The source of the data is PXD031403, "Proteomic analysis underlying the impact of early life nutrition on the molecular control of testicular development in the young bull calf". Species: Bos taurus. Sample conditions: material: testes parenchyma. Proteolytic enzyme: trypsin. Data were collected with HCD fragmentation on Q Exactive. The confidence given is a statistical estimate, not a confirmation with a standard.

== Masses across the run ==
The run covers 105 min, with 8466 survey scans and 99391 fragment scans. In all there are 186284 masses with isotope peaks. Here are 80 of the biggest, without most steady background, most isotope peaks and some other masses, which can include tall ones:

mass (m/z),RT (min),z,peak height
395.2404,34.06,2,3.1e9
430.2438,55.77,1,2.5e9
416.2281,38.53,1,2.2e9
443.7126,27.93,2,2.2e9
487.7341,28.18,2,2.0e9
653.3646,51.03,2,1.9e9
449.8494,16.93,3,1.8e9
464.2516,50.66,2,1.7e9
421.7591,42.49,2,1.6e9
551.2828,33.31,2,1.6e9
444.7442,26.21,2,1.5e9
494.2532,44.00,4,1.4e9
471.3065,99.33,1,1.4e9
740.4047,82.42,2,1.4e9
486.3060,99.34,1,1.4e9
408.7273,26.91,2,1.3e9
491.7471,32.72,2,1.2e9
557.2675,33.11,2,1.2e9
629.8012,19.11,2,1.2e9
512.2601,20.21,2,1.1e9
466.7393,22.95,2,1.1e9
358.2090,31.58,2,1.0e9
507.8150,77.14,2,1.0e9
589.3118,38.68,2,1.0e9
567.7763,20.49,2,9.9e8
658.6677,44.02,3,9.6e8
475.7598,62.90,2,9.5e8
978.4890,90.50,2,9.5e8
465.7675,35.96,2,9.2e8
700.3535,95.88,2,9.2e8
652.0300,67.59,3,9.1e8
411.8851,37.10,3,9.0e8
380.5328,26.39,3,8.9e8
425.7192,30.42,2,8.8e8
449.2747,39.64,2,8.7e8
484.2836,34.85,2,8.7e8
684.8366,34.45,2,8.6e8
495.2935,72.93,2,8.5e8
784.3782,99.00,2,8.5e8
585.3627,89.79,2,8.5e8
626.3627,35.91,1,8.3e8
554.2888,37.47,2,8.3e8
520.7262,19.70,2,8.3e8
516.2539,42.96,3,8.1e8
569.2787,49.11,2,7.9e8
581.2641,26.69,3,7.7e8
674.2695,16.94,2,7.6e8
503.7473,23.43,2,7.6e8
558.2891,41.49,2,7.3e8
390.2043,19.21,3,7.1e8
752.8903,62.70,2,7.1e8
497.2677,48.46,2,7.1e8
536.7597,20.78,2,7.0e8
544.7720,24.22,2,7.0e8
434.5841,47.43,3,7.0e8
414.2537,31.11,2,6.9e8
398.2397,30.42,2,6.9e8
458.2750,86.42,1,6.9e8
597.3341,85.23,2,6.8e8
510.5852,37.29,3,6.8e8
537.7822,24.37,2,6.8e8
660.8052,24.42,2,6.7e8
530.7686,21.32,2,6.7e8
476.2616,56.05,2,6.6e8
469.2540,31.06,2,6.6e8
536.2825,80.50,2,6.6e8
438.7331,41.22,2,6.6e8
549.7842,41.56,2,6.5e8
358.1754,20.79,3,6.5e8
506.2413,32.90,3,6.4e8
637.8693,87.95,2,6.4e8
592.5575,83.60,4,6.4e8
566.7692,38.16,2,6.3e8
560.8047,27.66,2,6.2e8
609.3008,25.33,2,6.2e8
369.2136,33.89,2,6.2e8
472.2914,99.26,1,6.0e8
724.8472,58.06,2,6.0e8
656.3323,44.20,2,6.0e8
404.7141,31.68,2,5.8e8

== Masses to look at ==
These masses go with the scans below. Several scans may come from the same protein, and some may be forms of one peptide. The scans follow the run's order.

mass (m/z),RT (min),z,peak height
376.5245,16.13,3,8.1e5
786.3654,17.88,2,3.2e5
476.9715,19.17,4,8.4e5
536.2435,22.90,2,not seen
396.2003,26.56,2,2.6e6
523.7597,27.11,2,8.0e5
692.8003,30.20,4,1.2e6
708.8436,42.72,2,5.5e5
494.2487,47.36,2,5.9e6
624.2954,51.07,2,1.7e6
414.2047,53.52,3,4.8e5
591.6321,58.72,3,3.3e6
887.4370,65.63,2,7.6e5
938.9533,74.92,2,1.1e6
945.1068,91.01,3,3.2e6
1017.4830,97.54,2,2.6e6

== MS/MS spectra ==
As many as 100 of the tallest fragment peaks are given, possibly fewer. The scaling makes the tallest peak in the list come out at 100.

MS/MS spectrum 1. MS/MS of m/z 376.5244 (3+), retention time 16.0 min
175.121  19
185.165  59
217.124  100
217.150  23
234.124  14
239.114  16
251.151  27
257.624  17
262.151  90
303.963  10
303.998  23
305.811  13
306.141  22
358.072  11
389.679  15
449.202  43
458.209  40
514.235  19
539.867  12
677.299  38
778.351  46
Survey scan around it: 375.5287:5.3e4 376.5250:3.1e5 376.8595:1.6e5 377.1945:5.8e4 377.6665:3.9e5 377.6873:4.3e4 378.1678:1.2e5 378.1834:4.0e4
Possible identities:
1) VLHTYHDSR [confident, 99%]
Fragment matches:
y1	175.121
y2	262.151
y4	514.235
y4²⁺	257.624
y5	677.299
y6	778.351
y6²⁺	389.679
y7²⁺	458.209
y7³⁺	305.811
y7-H2O²⁺	449.202
a2	185.165
int(HT)	239.114
int(LH)	251.151

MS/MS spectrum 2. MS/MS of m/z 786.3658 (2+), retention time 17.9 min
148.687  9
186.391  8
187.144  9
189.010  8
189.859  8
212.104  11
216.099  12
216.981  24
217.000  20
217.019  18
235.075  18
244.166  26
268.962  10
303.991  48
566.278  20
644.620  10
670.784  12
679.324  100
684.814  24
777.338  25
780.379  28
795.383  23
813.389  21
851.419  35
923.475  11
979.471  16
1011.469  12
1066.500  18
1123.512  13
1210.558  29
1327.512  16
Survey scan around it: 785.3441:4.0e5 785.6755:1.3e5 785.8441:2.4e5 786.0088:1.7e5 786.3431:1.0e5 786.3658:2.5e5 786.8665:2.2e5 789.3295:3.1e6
Possible identities:
1) TLM[+15.9949]SGSQATPSSSSSK [fairly confident, 90%]
Fragment matches:
y7	679.324
y8	780.379
y9	851.419
y10	979.471
y11	1066.500
y12	1123.512
y13	1210.558
y14-NH3²⁺	670.784
a2	187.144
int(SQ)	216.099
int(M[+15.9949]S)	235.075

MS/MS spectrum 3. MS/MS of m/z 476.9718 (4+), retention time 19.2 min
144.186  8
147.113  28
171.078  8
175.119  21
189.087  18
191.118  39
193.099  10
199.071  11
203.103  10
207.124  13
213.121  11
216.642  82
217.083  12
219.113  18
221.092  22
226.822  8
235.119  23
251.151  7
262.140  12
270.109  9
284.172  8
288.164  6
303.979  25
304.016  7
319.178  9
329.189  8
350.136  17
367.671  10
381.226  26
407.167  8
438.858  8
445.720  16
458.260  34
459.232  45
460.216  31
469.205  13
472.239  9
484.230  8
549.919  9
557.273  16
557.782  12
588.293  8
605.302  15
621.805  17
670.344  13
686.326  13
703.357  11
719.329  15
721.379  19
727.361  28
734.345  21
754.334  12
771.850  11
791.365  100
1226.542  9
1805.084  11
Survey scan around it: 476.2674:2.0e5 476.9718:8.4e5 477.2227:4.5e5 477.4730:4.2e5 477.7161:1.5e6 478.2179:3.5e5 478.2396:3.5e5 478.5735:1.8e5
Possible identities:
1) FAGSGNEENRNNAYPHK [confident, 99%]
Fragment matches:
y1	147.113
y2	284.172
y3	381.226
y3²⁺	191.118
y9²⁺	557.273
y10²⁺	621.805
y11²⁺	686.326
y13²⁺	771.850
b2	219.113
y12-H2O²⁺	734.345

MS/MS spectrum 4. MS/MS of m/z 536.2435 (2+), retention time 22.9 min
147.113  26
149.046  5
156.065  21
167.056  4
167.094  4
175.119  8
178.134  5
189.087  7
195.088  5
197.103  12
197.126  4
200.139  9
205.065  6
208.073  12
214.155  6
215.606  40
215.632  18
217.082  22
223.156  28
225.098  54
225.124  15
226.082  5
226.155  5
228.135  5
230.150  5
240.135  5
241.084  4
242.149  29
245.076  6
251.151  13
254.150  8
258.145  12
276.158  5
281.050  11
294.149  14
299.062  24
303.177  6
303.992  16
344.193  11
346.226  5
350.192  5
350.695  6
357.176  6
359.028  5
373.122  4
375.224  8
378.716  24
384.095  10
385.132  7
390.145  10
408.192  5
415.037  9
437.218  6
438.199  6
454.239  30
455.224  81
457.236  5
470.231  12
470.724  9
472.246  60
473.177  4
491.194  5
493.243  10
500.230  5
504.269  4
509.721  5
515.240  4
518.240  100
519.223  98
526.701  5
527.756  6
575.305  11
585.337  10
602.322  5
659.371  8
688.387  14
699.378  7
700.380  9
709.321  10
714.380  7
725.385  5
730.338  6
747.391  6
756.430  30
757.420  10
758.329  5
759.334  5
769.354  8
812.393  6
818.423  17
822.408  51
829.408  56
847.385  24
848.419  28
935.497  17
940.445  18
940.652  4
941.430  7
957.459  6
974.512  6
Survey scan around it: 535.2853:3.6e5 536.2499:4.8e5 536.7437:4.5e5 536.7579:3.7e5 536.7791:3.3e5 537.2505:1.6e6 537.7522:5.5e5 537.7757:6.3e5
Possible identities: no reliable match
Part of the spectrum fits: SHC[+57.0215]IAEVEK (2+), giving y1 147.113, b2 225.098, y2 276.158, y3 375.224, y4 504.269, y5 575.305, y6 688.387, y7 848.419

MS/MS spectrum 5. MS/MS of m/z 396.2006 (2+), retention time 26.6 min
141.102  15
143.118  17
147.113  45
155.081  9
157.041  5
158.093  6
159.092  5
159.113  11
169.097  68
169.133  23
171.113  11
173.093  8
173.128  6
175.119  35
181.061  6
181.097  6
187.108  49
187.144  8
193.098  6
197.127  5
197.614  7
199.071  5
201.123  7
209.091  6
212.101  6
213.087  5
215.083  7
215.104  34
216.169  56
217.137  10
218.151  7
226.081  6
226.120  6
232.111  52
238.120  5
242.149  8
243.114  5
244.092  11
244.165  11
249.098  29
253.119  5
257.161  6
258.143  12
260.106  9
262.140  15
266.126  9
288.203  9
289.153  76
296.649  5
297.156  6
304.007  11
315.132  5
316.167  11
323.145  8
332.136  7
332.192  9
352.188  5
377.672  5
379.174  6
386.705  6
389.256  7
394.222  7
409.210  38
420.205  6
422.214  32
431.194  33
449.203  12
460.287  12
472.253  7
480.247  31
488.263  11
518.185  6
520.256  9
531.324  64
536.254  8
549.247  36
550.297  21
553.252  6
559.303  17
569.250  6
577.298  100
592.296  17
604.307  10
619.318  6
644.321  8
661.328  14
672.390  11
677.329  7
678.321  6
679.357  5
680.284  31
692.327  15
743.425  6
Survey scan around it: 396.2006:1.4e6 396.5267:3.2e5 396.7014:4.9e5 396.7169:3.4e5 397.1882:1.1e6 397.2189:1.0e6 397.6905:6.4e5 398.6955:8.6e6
Possible identities:
1) VDPAFDK [confident, 99%]
Fragment matches:
y1	147.113
y2	262.140
y3	409.210
y4	480.247
y5	577.298
y5²⁺	289.153
y6	692.327
b2	215.104
y4-NH3²⁺	232.111
a2	187.108
int(PAF)	316.167
int(DPAF)	431.194

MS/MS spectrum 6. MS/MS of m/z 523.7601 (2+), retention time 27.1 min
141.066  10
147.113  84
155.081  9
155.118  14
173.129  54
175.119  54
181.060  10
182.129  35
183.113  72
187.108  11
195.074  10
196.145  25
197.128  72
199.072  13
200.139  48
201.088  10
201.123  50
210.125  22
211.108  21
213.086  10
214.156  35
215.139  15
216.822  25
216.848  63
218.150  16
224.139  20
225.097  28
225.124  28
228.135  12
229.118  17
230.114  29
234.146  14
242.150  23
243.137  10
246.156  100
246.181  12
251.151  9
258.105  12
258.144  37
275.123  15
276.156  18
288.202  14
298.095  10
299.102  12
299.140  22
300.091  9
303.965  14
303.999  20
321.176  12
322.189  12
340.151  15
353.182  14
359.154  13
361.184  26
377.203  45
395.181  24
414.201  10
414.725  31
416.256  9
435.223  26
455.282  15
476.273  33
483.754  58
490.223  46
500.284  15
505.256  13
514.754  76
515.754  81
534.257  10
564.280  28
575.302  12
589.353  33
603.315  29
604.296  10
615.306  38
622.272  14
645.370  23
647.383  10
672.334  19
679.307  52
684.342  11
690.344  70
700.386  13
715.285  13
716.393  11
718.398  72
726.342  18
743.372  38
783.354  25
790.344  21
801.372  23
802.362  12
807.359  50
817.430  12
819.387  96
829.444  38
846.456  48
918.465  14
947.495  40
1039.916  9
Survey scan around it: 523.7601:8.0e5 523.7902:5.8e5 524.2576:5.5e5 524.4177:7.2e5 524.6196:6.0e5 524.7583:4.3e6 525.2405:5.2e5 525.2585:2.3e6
Possible identities:
1) QVESLEDAR [confident, 99%]
Fragment matches:
y1	175.119
y2	246.156
y3	361.184
y4	490.223
y5	603.315
y6	690.344
y7	819.387
y8	918.465
b2	228.135
b7	801.372
y6-H2O	672.334
y7-NH3	802.362
b2-H2O	210.125
b2-NH3	211.108
b3-NH3	340.151
b7-H2O	783.354
a2	200.139
prec-H2O²⁺	514.754
Probable second peptide in the scan: VTQEIVTEK (2+), giving y1 147.113, b2 201.123, y2 276.156, y3 377.203, y4 476.273, y5 589.353, y6 718.398, y7 846.456

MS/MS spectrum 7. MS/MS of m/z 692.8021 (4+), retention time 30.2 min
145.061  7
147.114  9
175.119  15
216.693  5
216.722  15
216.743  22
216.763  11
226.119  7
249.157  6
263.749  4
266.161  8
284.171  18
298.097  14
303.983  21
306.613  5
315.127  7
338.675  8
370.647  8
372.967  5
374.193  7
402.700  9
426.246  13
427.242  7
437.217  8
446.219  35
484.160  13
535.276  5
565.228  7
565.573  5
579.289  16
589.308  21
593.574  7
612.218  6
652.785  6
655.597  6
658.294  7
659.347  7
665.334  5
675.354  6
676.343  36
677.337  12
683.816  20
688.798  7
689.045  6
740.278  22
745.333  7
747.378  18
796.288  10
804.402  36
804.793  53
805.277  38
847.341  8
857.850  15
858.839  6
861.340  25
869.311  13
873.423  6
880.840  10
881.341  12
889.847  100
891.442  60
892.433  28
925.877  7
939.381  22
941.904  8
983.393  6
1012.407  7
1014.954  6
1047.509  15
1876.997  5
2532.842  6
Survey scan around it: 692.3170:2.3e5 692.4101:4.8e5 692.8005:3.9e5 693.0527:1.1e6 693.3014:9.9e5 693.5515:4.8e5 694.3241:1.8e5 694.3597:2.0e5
Possible identities:
1) HC[+57.0215]ADQQPENHEM[+15.9949]DIGVSGASYAAHK [confident, 99%]
Fragment matches:
y1	147.114
y2	284.171
y4	426.246
y5	589.308
y6	676.343
y6²⁺	338.675
y6³⁺	226.119
y7	747.378
y7²⁺	374.193
y8	804.402
y8²⁺	402.700
y9	891.442
y9²⁺	446.219
y11	1047.509
y19²⁺	1014.954
b2	298.097
b4	484.160
b5	612.218
b5²⁺	306.613
b6	740.278
b6²⁺	370.647
b13²⁺	804.793
b14²⁺	861.340
b15²⁺	889.847
b15³⁺	593.574
b16²⁺	939.381
b17³⁺	655.597
y2-H2O	266.161
y9-H2O	873.423
y9-H2O²⁺	437.217
b13-NH3²⁺	796.288
b15-H2O²⁺	880.840
b15-NH3²⁺	881.341
int(SG)	145.061

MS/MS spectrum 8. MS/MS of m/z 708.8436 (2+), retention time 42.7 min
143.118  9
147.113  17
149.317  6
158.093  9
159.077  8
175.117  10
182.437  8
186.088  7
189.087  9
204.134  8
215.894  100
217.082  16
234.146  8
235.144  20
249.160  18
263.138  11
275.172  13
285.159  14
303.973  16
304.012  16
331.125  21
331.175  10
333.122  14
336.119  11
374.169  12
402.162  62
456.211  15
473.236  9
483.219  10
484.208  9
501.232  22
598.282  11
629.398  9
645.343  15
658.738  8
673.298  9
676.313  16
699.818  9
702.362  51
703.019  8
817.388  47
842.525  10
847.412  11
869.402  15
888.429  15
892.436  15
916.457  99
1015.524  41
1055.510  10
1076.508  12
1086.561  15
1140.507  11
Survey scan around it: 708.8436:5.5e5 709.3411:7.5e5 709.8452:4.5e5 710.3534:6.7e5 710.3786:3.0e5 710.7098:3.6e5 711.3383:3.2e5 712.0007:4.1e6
Possible identities:
1) SENAVVDGPC[+57.0215]LAGK [confident, 99%]
Fragment matches:
y1	147.113
y2	204.134
y3	275.172
y6	645.343
y7	702.362
y8	817.388
y9	916.457
y10	1015.524
y11	1086.561
b2	217.082
b3	331.125
b4	402.162
b5	501.232
b9	869.402
b5-H2O	483.219
b5-NH3	484.208
a2	189.087
a4	374.169
a5	473.236
int(NA-CO)	158.093
int(NA)	186.088

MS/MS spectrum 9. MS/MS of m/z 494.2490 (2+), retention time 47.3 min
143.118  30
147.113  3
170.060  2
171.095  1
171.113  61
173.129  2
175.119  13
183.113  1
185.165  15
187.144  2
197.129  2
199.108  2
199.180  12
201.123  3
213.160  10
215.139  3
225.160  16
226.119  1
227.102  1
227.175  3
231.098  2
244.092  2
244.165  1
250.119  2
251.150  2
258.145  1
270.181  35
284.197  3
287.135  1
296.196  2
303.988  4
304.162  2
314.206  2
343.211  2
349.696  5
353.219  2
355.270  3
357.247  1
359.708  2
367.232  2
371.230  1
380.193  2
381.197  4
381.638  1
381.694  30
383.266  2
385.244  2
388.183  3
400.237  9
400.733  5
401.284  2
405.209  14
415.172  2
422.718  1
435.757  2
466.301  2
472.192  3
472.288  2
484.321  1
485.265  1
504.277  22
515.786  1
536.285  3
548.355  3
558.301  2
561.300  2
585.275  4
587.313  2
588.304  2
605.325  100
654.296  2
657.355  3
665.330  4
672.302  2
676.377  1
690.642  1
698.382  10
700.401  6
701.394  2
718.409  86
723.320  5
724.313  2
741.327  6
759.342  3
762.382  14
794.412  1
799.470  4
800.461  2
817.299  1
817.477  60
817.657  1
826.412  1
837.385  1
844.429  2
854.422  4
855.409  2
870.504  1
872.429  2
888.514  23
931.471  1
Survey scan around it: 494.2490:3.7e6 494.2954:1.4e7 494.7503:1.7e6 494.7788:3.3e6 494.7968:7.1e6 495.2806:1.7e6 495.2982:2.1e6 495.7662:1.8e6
Possible identities:
1) YNHGLSSLP [fairly confident, 90%]
Fragment matches:
b3	415.172
b4	472.192
b5	585.275
b6	672.302
b7	759.342
b8	872.429
b6-H2O	654.296
b7-H2O	741.327
b8-H2O	854.422
b8-NH3	855.409
a2	250.119
a8	844.429

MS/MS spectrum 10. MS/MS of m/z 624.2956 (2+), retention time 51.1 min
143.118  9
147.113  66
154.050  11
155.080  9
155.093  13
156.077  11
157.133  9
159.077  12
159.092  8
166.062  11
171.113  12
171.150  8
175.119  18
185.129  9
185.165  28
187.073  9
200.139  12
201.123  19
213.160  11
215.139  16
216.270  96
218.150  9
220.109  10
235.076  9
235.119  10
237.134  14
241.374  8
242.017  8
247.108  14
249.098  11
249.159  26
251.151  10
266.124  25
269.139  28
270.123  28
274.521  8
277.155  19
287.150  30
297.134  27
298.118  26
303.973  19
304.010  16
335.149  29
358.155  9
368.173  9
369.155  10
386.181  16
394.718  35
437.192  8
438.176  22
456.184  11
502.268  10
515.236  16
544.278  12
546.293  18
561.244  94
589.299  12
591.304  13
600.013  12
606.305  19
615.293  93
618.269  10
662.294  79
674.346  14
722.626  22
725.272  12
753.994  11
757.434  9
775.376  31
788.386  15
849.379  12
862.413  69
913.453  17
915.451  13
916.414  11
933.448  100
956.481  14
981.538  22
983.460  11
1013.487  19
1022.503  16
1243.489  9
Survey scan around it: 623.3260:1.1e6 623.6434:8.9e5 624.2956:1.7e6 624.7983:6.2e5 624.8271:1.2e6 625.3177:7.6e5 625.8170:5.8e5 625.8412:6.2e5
Possible identities:
1) QWASLTPEC[+57.0215]R [confident, 99%]
Fragment matches:
y1	175.119
y2	335.149
y4	561.244
y5	662.294
y6	775.376
y7	862.413
y8	933.448
b3	386.181
y8-NH3	916.414
b2-H2O	297.134
b2-NH3	298.118
b3-H2O	368.173
b3-NH3	369.155
b4-NH3	456.184
a2	287.150
prec-H2O²⁺	615.293
int(AS)	159.077
int(SL)	201.123
int(LT)	215.139
W immonium	159.092

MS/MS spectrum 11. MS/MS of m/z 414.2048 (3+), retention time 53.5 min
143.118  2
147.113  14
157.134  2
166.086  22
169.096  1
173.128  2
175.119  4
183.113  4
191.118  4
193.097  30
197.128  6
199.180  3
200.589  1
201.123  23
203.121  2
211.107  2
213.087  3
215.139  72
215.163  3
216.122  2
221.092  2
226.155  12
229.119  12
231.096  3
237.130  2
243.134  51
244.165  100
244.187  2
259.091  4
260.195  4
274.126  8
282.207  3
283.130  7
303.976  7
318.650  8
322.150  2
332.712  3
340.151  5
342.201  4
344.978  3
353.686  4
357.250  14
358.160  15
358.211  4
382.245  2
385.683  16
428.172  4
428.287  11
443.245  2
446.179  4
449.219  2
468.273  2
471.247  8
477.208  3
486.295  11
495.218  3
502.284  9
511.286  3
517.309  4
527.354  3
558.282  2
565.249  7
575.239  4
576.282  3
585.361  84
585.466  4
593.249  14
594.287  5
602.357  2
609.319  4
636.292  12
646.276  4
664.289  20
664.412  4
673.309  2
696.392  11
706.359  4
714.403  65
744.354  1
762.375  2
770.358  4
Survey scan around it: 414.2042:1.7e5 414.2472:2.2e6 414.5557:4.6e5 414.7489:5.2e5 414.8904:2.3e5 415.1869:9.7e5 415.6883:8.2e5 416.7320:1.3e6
Possible identities:
1) DLELPDVHM[+15.9949]R [fairly confident, 90%]
Fragment matches:
y1	175.119
y2	322.150
y4	558.282
y5	673.309
y6	770.358
y6²⁺	385.683
b2	229.119
b3	358.160
b4	471.247
y6-CH4SO	706.359
y6-CH4SO²⁺	353.686
b2-H2O	211.107
b3-H2O	340.151
a2	201.123
Probable second peptide in the scan: IEVEIPK (2+), giving y1 147.113, b2 243.134, y2 244.165, b3 342.201, y3 357.250, y4 486.295, y5 585.361, y6 714.403

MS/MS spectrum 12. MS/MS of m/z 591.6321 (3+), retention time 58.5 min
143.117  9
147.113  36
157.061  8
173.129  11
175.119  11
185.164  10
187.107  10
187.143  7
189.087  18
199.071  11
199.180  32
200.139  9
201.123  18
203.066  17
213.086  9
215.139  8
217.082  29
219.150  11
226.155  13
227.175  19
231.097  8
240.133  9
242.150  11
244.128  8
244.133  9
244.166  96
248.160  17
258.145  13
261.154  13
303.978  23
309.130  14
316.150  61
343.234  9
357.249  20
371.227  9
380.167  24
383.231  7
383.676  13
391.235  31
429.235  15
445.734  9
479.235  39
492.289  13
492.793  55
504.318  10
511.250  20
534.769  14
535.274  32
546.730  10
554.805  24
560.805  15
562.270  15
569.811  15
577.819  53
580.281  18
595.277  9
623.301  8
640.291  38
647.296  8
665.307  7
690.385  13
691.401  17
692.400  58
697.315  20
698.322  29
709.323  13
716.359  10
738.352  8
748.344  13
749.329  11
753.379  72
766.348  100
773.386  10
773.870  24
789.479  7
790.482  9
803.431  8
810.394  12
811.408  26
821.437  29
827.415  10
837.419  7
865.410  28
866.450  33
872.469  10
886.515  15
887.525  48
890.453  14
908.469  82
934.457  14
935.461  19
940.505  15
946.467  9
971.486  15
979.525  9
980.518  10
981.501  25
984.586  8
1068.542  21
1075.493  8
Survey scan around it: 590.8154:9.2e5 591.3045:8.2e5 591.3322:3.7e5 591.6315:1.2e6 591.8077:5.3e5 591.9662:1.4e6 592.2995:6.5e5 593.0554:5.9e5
Possible identities:
1) NGHAVTEGVSETSFLPK [confident, 99%]
Fragment matches:
y1	147.113
y2	244.166
y3	357.249
y4	504.318
y6	692.400
y7	821.437
y8	908.469
b3	309.130
b4	380.167
b5	479.235
b6	580.281
b7	709.323
b8	766.348
b8²⁺	383.676
b9	865.410
y2-H2O	226.155
y7-H2O	803.431
y8-H2O	890.453
y8-H2O²⁺	445.734
b6-H2O	562.270
b8-H2O	748.344
b8-NH3	749.329
a8	738.352
a9	837.419
int(GVS)	244.128
Probable second peptide in the scan: SDLLLESYNK (2+), giving b2 203.066, y2 261.154, b3 316.150, b4 429.235, y4 511.250, y5 640.291, y6 753.379

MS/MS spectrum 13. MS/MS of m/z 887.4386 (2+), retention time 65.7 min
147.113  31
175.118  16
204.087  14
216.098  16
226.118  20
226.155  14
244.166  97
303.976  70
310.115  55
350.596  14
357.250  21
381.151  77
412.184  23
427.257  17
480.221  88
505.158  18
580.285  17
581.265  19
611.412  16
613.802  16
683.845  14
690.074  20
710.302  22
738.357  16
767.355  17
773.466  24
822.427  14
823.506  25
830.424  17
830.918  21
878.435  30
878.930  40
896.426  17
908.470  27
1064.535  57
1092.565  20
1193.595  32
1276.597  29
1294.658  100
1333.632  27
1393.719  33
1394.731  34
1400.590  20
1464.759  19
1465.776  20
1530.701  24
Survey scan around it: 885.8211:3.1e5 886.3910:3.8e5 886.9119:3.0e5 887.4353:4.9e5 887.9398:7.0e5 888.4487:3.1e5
Relative to scan 12, the neutral mass is about 0.99 Da heavier. Recurring here: that scan's y1, y2, y3 and y8. Shifted by that mass: that scan's b3 to 310.115, b4 to 381.151, b5 to 480.221, b6 to 581.265, b7 to 710.302.
Possible identities:
1) N[+0.9840]GHAVTEGVSETSFLPK [leaning, 80%]
Fragment matches:
y1	147.113
y2	244.166
y3	357.250
y8	908.470
y11	1193.595
y12	1294.658
y13	1393.719
y14	1464.759
b3	310.115
b4	381.151
b5	480.221
b6	581.265
b7	710.302
b15	1530.701
y2-H2O	226.155
b14-NH3	1400.590
prec-H2O²⁺	878.435
prec-NH3²⁺	878.930
y13+i	1394.731

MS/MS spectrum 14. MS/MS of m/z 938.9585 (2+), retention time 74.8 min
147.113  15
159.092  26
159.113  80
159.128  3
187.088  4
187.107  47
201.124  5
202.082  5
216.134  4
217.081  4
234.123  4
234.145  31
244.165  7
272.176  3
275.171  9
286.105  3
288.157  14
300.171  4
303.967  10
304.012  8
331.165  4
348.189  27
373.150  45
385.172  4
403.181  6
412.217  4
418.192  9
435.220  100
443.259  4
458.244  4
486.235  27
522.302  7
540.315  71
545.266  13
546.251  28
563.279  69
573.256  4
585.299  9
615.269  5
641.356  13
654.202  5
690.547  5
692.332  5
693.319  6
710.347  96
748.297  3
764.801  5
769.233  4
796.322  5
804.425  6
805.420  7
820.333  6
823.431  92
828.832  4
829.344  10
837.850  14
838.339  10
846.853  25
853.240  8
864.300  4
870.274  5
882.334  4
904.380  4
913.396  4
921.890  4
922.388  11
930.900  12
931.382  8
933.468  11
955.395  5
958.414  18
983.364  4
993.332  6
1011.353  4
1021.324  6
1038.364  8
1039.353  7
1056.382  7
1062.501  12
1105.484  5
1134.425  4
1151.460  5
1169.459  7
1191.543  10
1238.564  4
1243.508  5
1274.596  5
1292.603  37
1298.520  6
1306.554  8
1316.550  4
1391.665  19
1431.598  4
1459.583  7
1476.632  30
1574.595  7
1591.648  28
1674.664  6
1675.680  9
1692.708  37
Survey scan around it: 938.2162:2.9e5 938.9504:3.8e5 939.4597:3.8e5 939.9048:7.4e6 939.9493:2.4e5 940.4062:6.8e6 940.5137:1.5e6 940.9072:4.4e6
Possible identities:
1) DAWLVTEEEYTPPAGAK [fairly confident, 90%]
Fragment matches:
y1	147.113
y3	275.171
y5	443.259
y6	540.315
y7	641.356
y8	804.425
y9	933.468
y10	1062.501
y11	1191.543
y12	1292.603
y13	1391.665
b3	373.150
b4	486.235
b5	585.299
y2-NH3	201.124
y12-H2O	1274.596
W immonium	159.092

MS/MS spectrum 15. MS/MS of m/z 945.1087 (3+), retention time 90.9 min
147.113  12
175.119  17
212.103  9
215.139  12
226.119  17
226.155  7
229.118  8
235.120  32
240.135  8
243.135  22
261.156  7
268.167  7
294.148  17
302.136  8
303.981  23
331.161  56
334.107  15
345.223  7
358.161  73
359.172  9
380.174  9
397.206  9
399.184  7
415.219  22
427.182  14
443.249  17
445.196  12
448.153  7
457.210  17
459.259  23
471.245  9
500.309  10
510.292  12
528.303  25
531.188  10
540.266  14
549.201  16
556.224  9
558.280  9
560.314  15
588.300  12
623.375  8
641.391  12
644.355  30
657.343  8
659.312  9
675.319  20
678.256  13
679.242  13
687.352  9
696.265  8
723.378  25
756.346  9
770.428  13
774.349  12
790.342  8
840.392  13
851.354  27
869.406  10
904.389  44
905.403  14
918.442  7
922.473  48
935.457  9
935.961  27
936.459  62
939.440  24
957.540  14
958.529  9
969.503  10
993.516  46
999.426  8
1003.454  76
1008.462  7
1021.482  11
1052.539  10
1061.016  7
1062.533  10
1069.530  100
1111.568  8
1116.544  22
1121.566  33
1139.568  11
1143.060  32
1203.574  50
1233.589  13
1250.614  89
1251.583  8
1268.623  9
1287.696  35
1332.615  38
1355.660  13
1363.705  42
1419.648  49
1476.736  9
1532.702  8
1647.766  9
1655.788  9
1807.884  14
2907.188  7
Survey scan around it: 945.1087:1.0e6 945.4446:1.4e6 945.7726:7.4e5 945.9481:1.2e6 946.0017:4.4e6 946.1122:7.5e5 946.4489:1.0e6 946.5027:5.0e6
Possible identities:
1) ADM[+15.9949]NTFPNFTFEDPKFEVVEKPQS [fairly confident, 90%]
Fragment matches:
y3	331.161
y4	459.259
y5	588.300
y9	1062.533
y11	1287.696
y11²⁺	644.355
y18²⁺	1069.530
y19²⁺	1143.060
y21²⁺	1250.614
b3	334.107
b4	448.153
b5	549.201
b6	696.265
y18-NH3²⁺	1061.016
b5-H2O	531.188
b6-H2O	678.256
b6-NH3	679.242
prec-NH3³⁺	939.440
int(FPN)	359.172
Probable second peptide in the scan: LEDLSESIVNDFAYM[+15.9949]K (2+), giving y1 147.113, b2 243.135, y2 294.148, b3 358.161, y3 457.210, b4 471.245, b5 558.280, y5 675.319, b7 774.349, y6 790.342, y7 904.389, y8 1003.454, y9 1116.544, y10 1203.574, y11 1332.615, y12 1419.648, y14 1647.766

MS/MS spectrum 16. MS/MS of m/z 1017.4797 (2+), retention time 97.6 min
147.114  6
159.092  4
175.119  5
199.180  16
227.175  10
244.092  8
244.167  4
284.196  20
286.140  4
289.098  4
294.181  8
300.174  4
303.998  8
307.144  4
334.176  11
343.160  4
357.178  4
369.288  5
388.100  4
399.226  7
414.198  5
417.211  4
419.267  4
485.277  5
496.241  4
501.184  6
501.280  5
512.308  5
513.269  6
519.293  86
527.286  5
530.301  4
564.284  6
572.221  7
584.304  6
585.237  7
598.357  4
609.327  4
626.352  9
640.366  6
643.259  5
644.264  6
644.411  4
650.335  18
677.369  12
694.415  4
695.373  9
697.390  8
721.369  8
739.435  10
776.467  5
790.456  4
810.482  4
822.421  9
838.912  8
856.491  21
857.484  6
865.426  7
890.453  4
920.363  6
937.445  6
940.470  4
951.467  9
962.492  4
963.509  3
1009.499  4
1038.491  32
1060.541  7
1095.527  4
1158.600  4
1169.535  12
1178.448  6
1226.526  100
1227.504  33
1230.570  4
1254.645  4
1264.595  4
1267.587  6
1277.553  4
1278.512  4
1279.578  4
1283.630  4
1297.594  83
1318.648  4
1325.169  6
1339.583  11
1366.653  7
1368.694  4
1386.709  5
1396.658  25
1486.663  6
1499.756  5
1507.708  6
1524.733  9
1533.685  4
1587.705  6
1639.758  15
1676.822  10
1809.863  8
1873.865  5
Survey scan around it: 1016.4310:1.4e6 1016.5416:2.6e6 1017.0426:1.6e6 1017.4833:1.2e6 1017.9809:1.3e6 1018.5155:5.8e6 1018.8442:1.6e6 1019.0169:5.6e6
Possible identities:
1) IGYLTFLPSDNDIYDC[+57.0215]K [fairly confident, 90%]
Fragment matches:
y1	147.114
y2	307.144
y4	585.237
y11	1339.583
y12	1486.663
y13	1587.705
b3	334.176
b6	695.373
b5-H2O	530.301
b6-H2O	677.369
b7-H2O	790.456
b12-H2O	1318.648
Probable second peptide in the scan: AC[+57.0215]GAPNVVEDEIDQYLSR (2+), giving y1 175.119, b3 289.098, y10 1267.587, y11 1366.653, y14 1676.822

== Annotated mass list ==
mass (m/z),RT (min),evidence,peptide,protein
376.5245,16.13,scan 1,VLHTYHDSR,SEPTIN6
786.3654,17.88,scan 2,TLM[+15.9949]SGSQATPSSSSSK,ECPAS
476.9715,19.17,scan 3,FAGSGNEENRNNAYPHK,NHLRC2
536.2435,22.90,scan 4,unknown,-
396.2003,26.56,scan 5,VDPAFDK,TIMM44
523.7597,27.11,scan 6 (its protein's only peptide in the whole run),QVESLEDAR,MMRN2 (rests on one peptide)
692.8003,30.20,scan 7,HC[+57.0215]ADQQPENHEM[+15.9949]DIGVSGASYAAHK,RIMOC1
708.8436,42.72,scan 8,SENAVVDGPC[+57.0215]LAGK,NHLRC2
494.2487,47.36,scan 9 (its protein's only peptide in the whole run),YNHGLSSLP,CHCHD10 (rests on one peptide)
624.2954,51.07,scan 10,QWASLTPEC[+57.0215]R,ECPAS
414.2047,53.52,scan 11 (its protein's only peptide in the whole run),DLELPDVHM[+15.9949]R,PHC2 (rests on one peptide)
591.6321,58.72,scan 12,NGHAVTEGVSETSFLPK,BoLA-DQA2
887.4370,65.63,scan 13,N[+0.9840]GHAVTEGVSETSFLPK (uncertain),"BoLA-DQA2, if the peptide is right"
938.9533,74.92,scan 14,DAWLVTEEEYTPPAGAK,ECPAS
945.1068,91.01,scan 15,ADM[+15.9949]NTFPNFTFEDPKFEVVEKPQS,ATP5PF
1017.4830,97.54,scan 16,IGYLTFLPSDNDIYDC[+57.0215]K,BoLA-DQA2

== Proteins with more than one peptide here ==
- Scans 2, 10 and 14: 3 peptides of Proteasome adapter and scaffold protein ECM29 (ECPAS, A0A3Q1MHX1). These scans cover residues 646-661, 933-949 and 1818-1827 of its 1860 residues.
- Scans 3 and 8: 2 peptides of NHL repeat-containing protein 2 (NHLRC2, A4IF69). These scans cover residues 390-406 and 574-587 of its 726 residues.
- Scans 12 and 16: 2 peptides of MHC class II DQA2 (BoLA-DQA2, Q30264). These scans cover residues 151-167 and 175-191 of its 269 residues. Scan 13 may belong here too.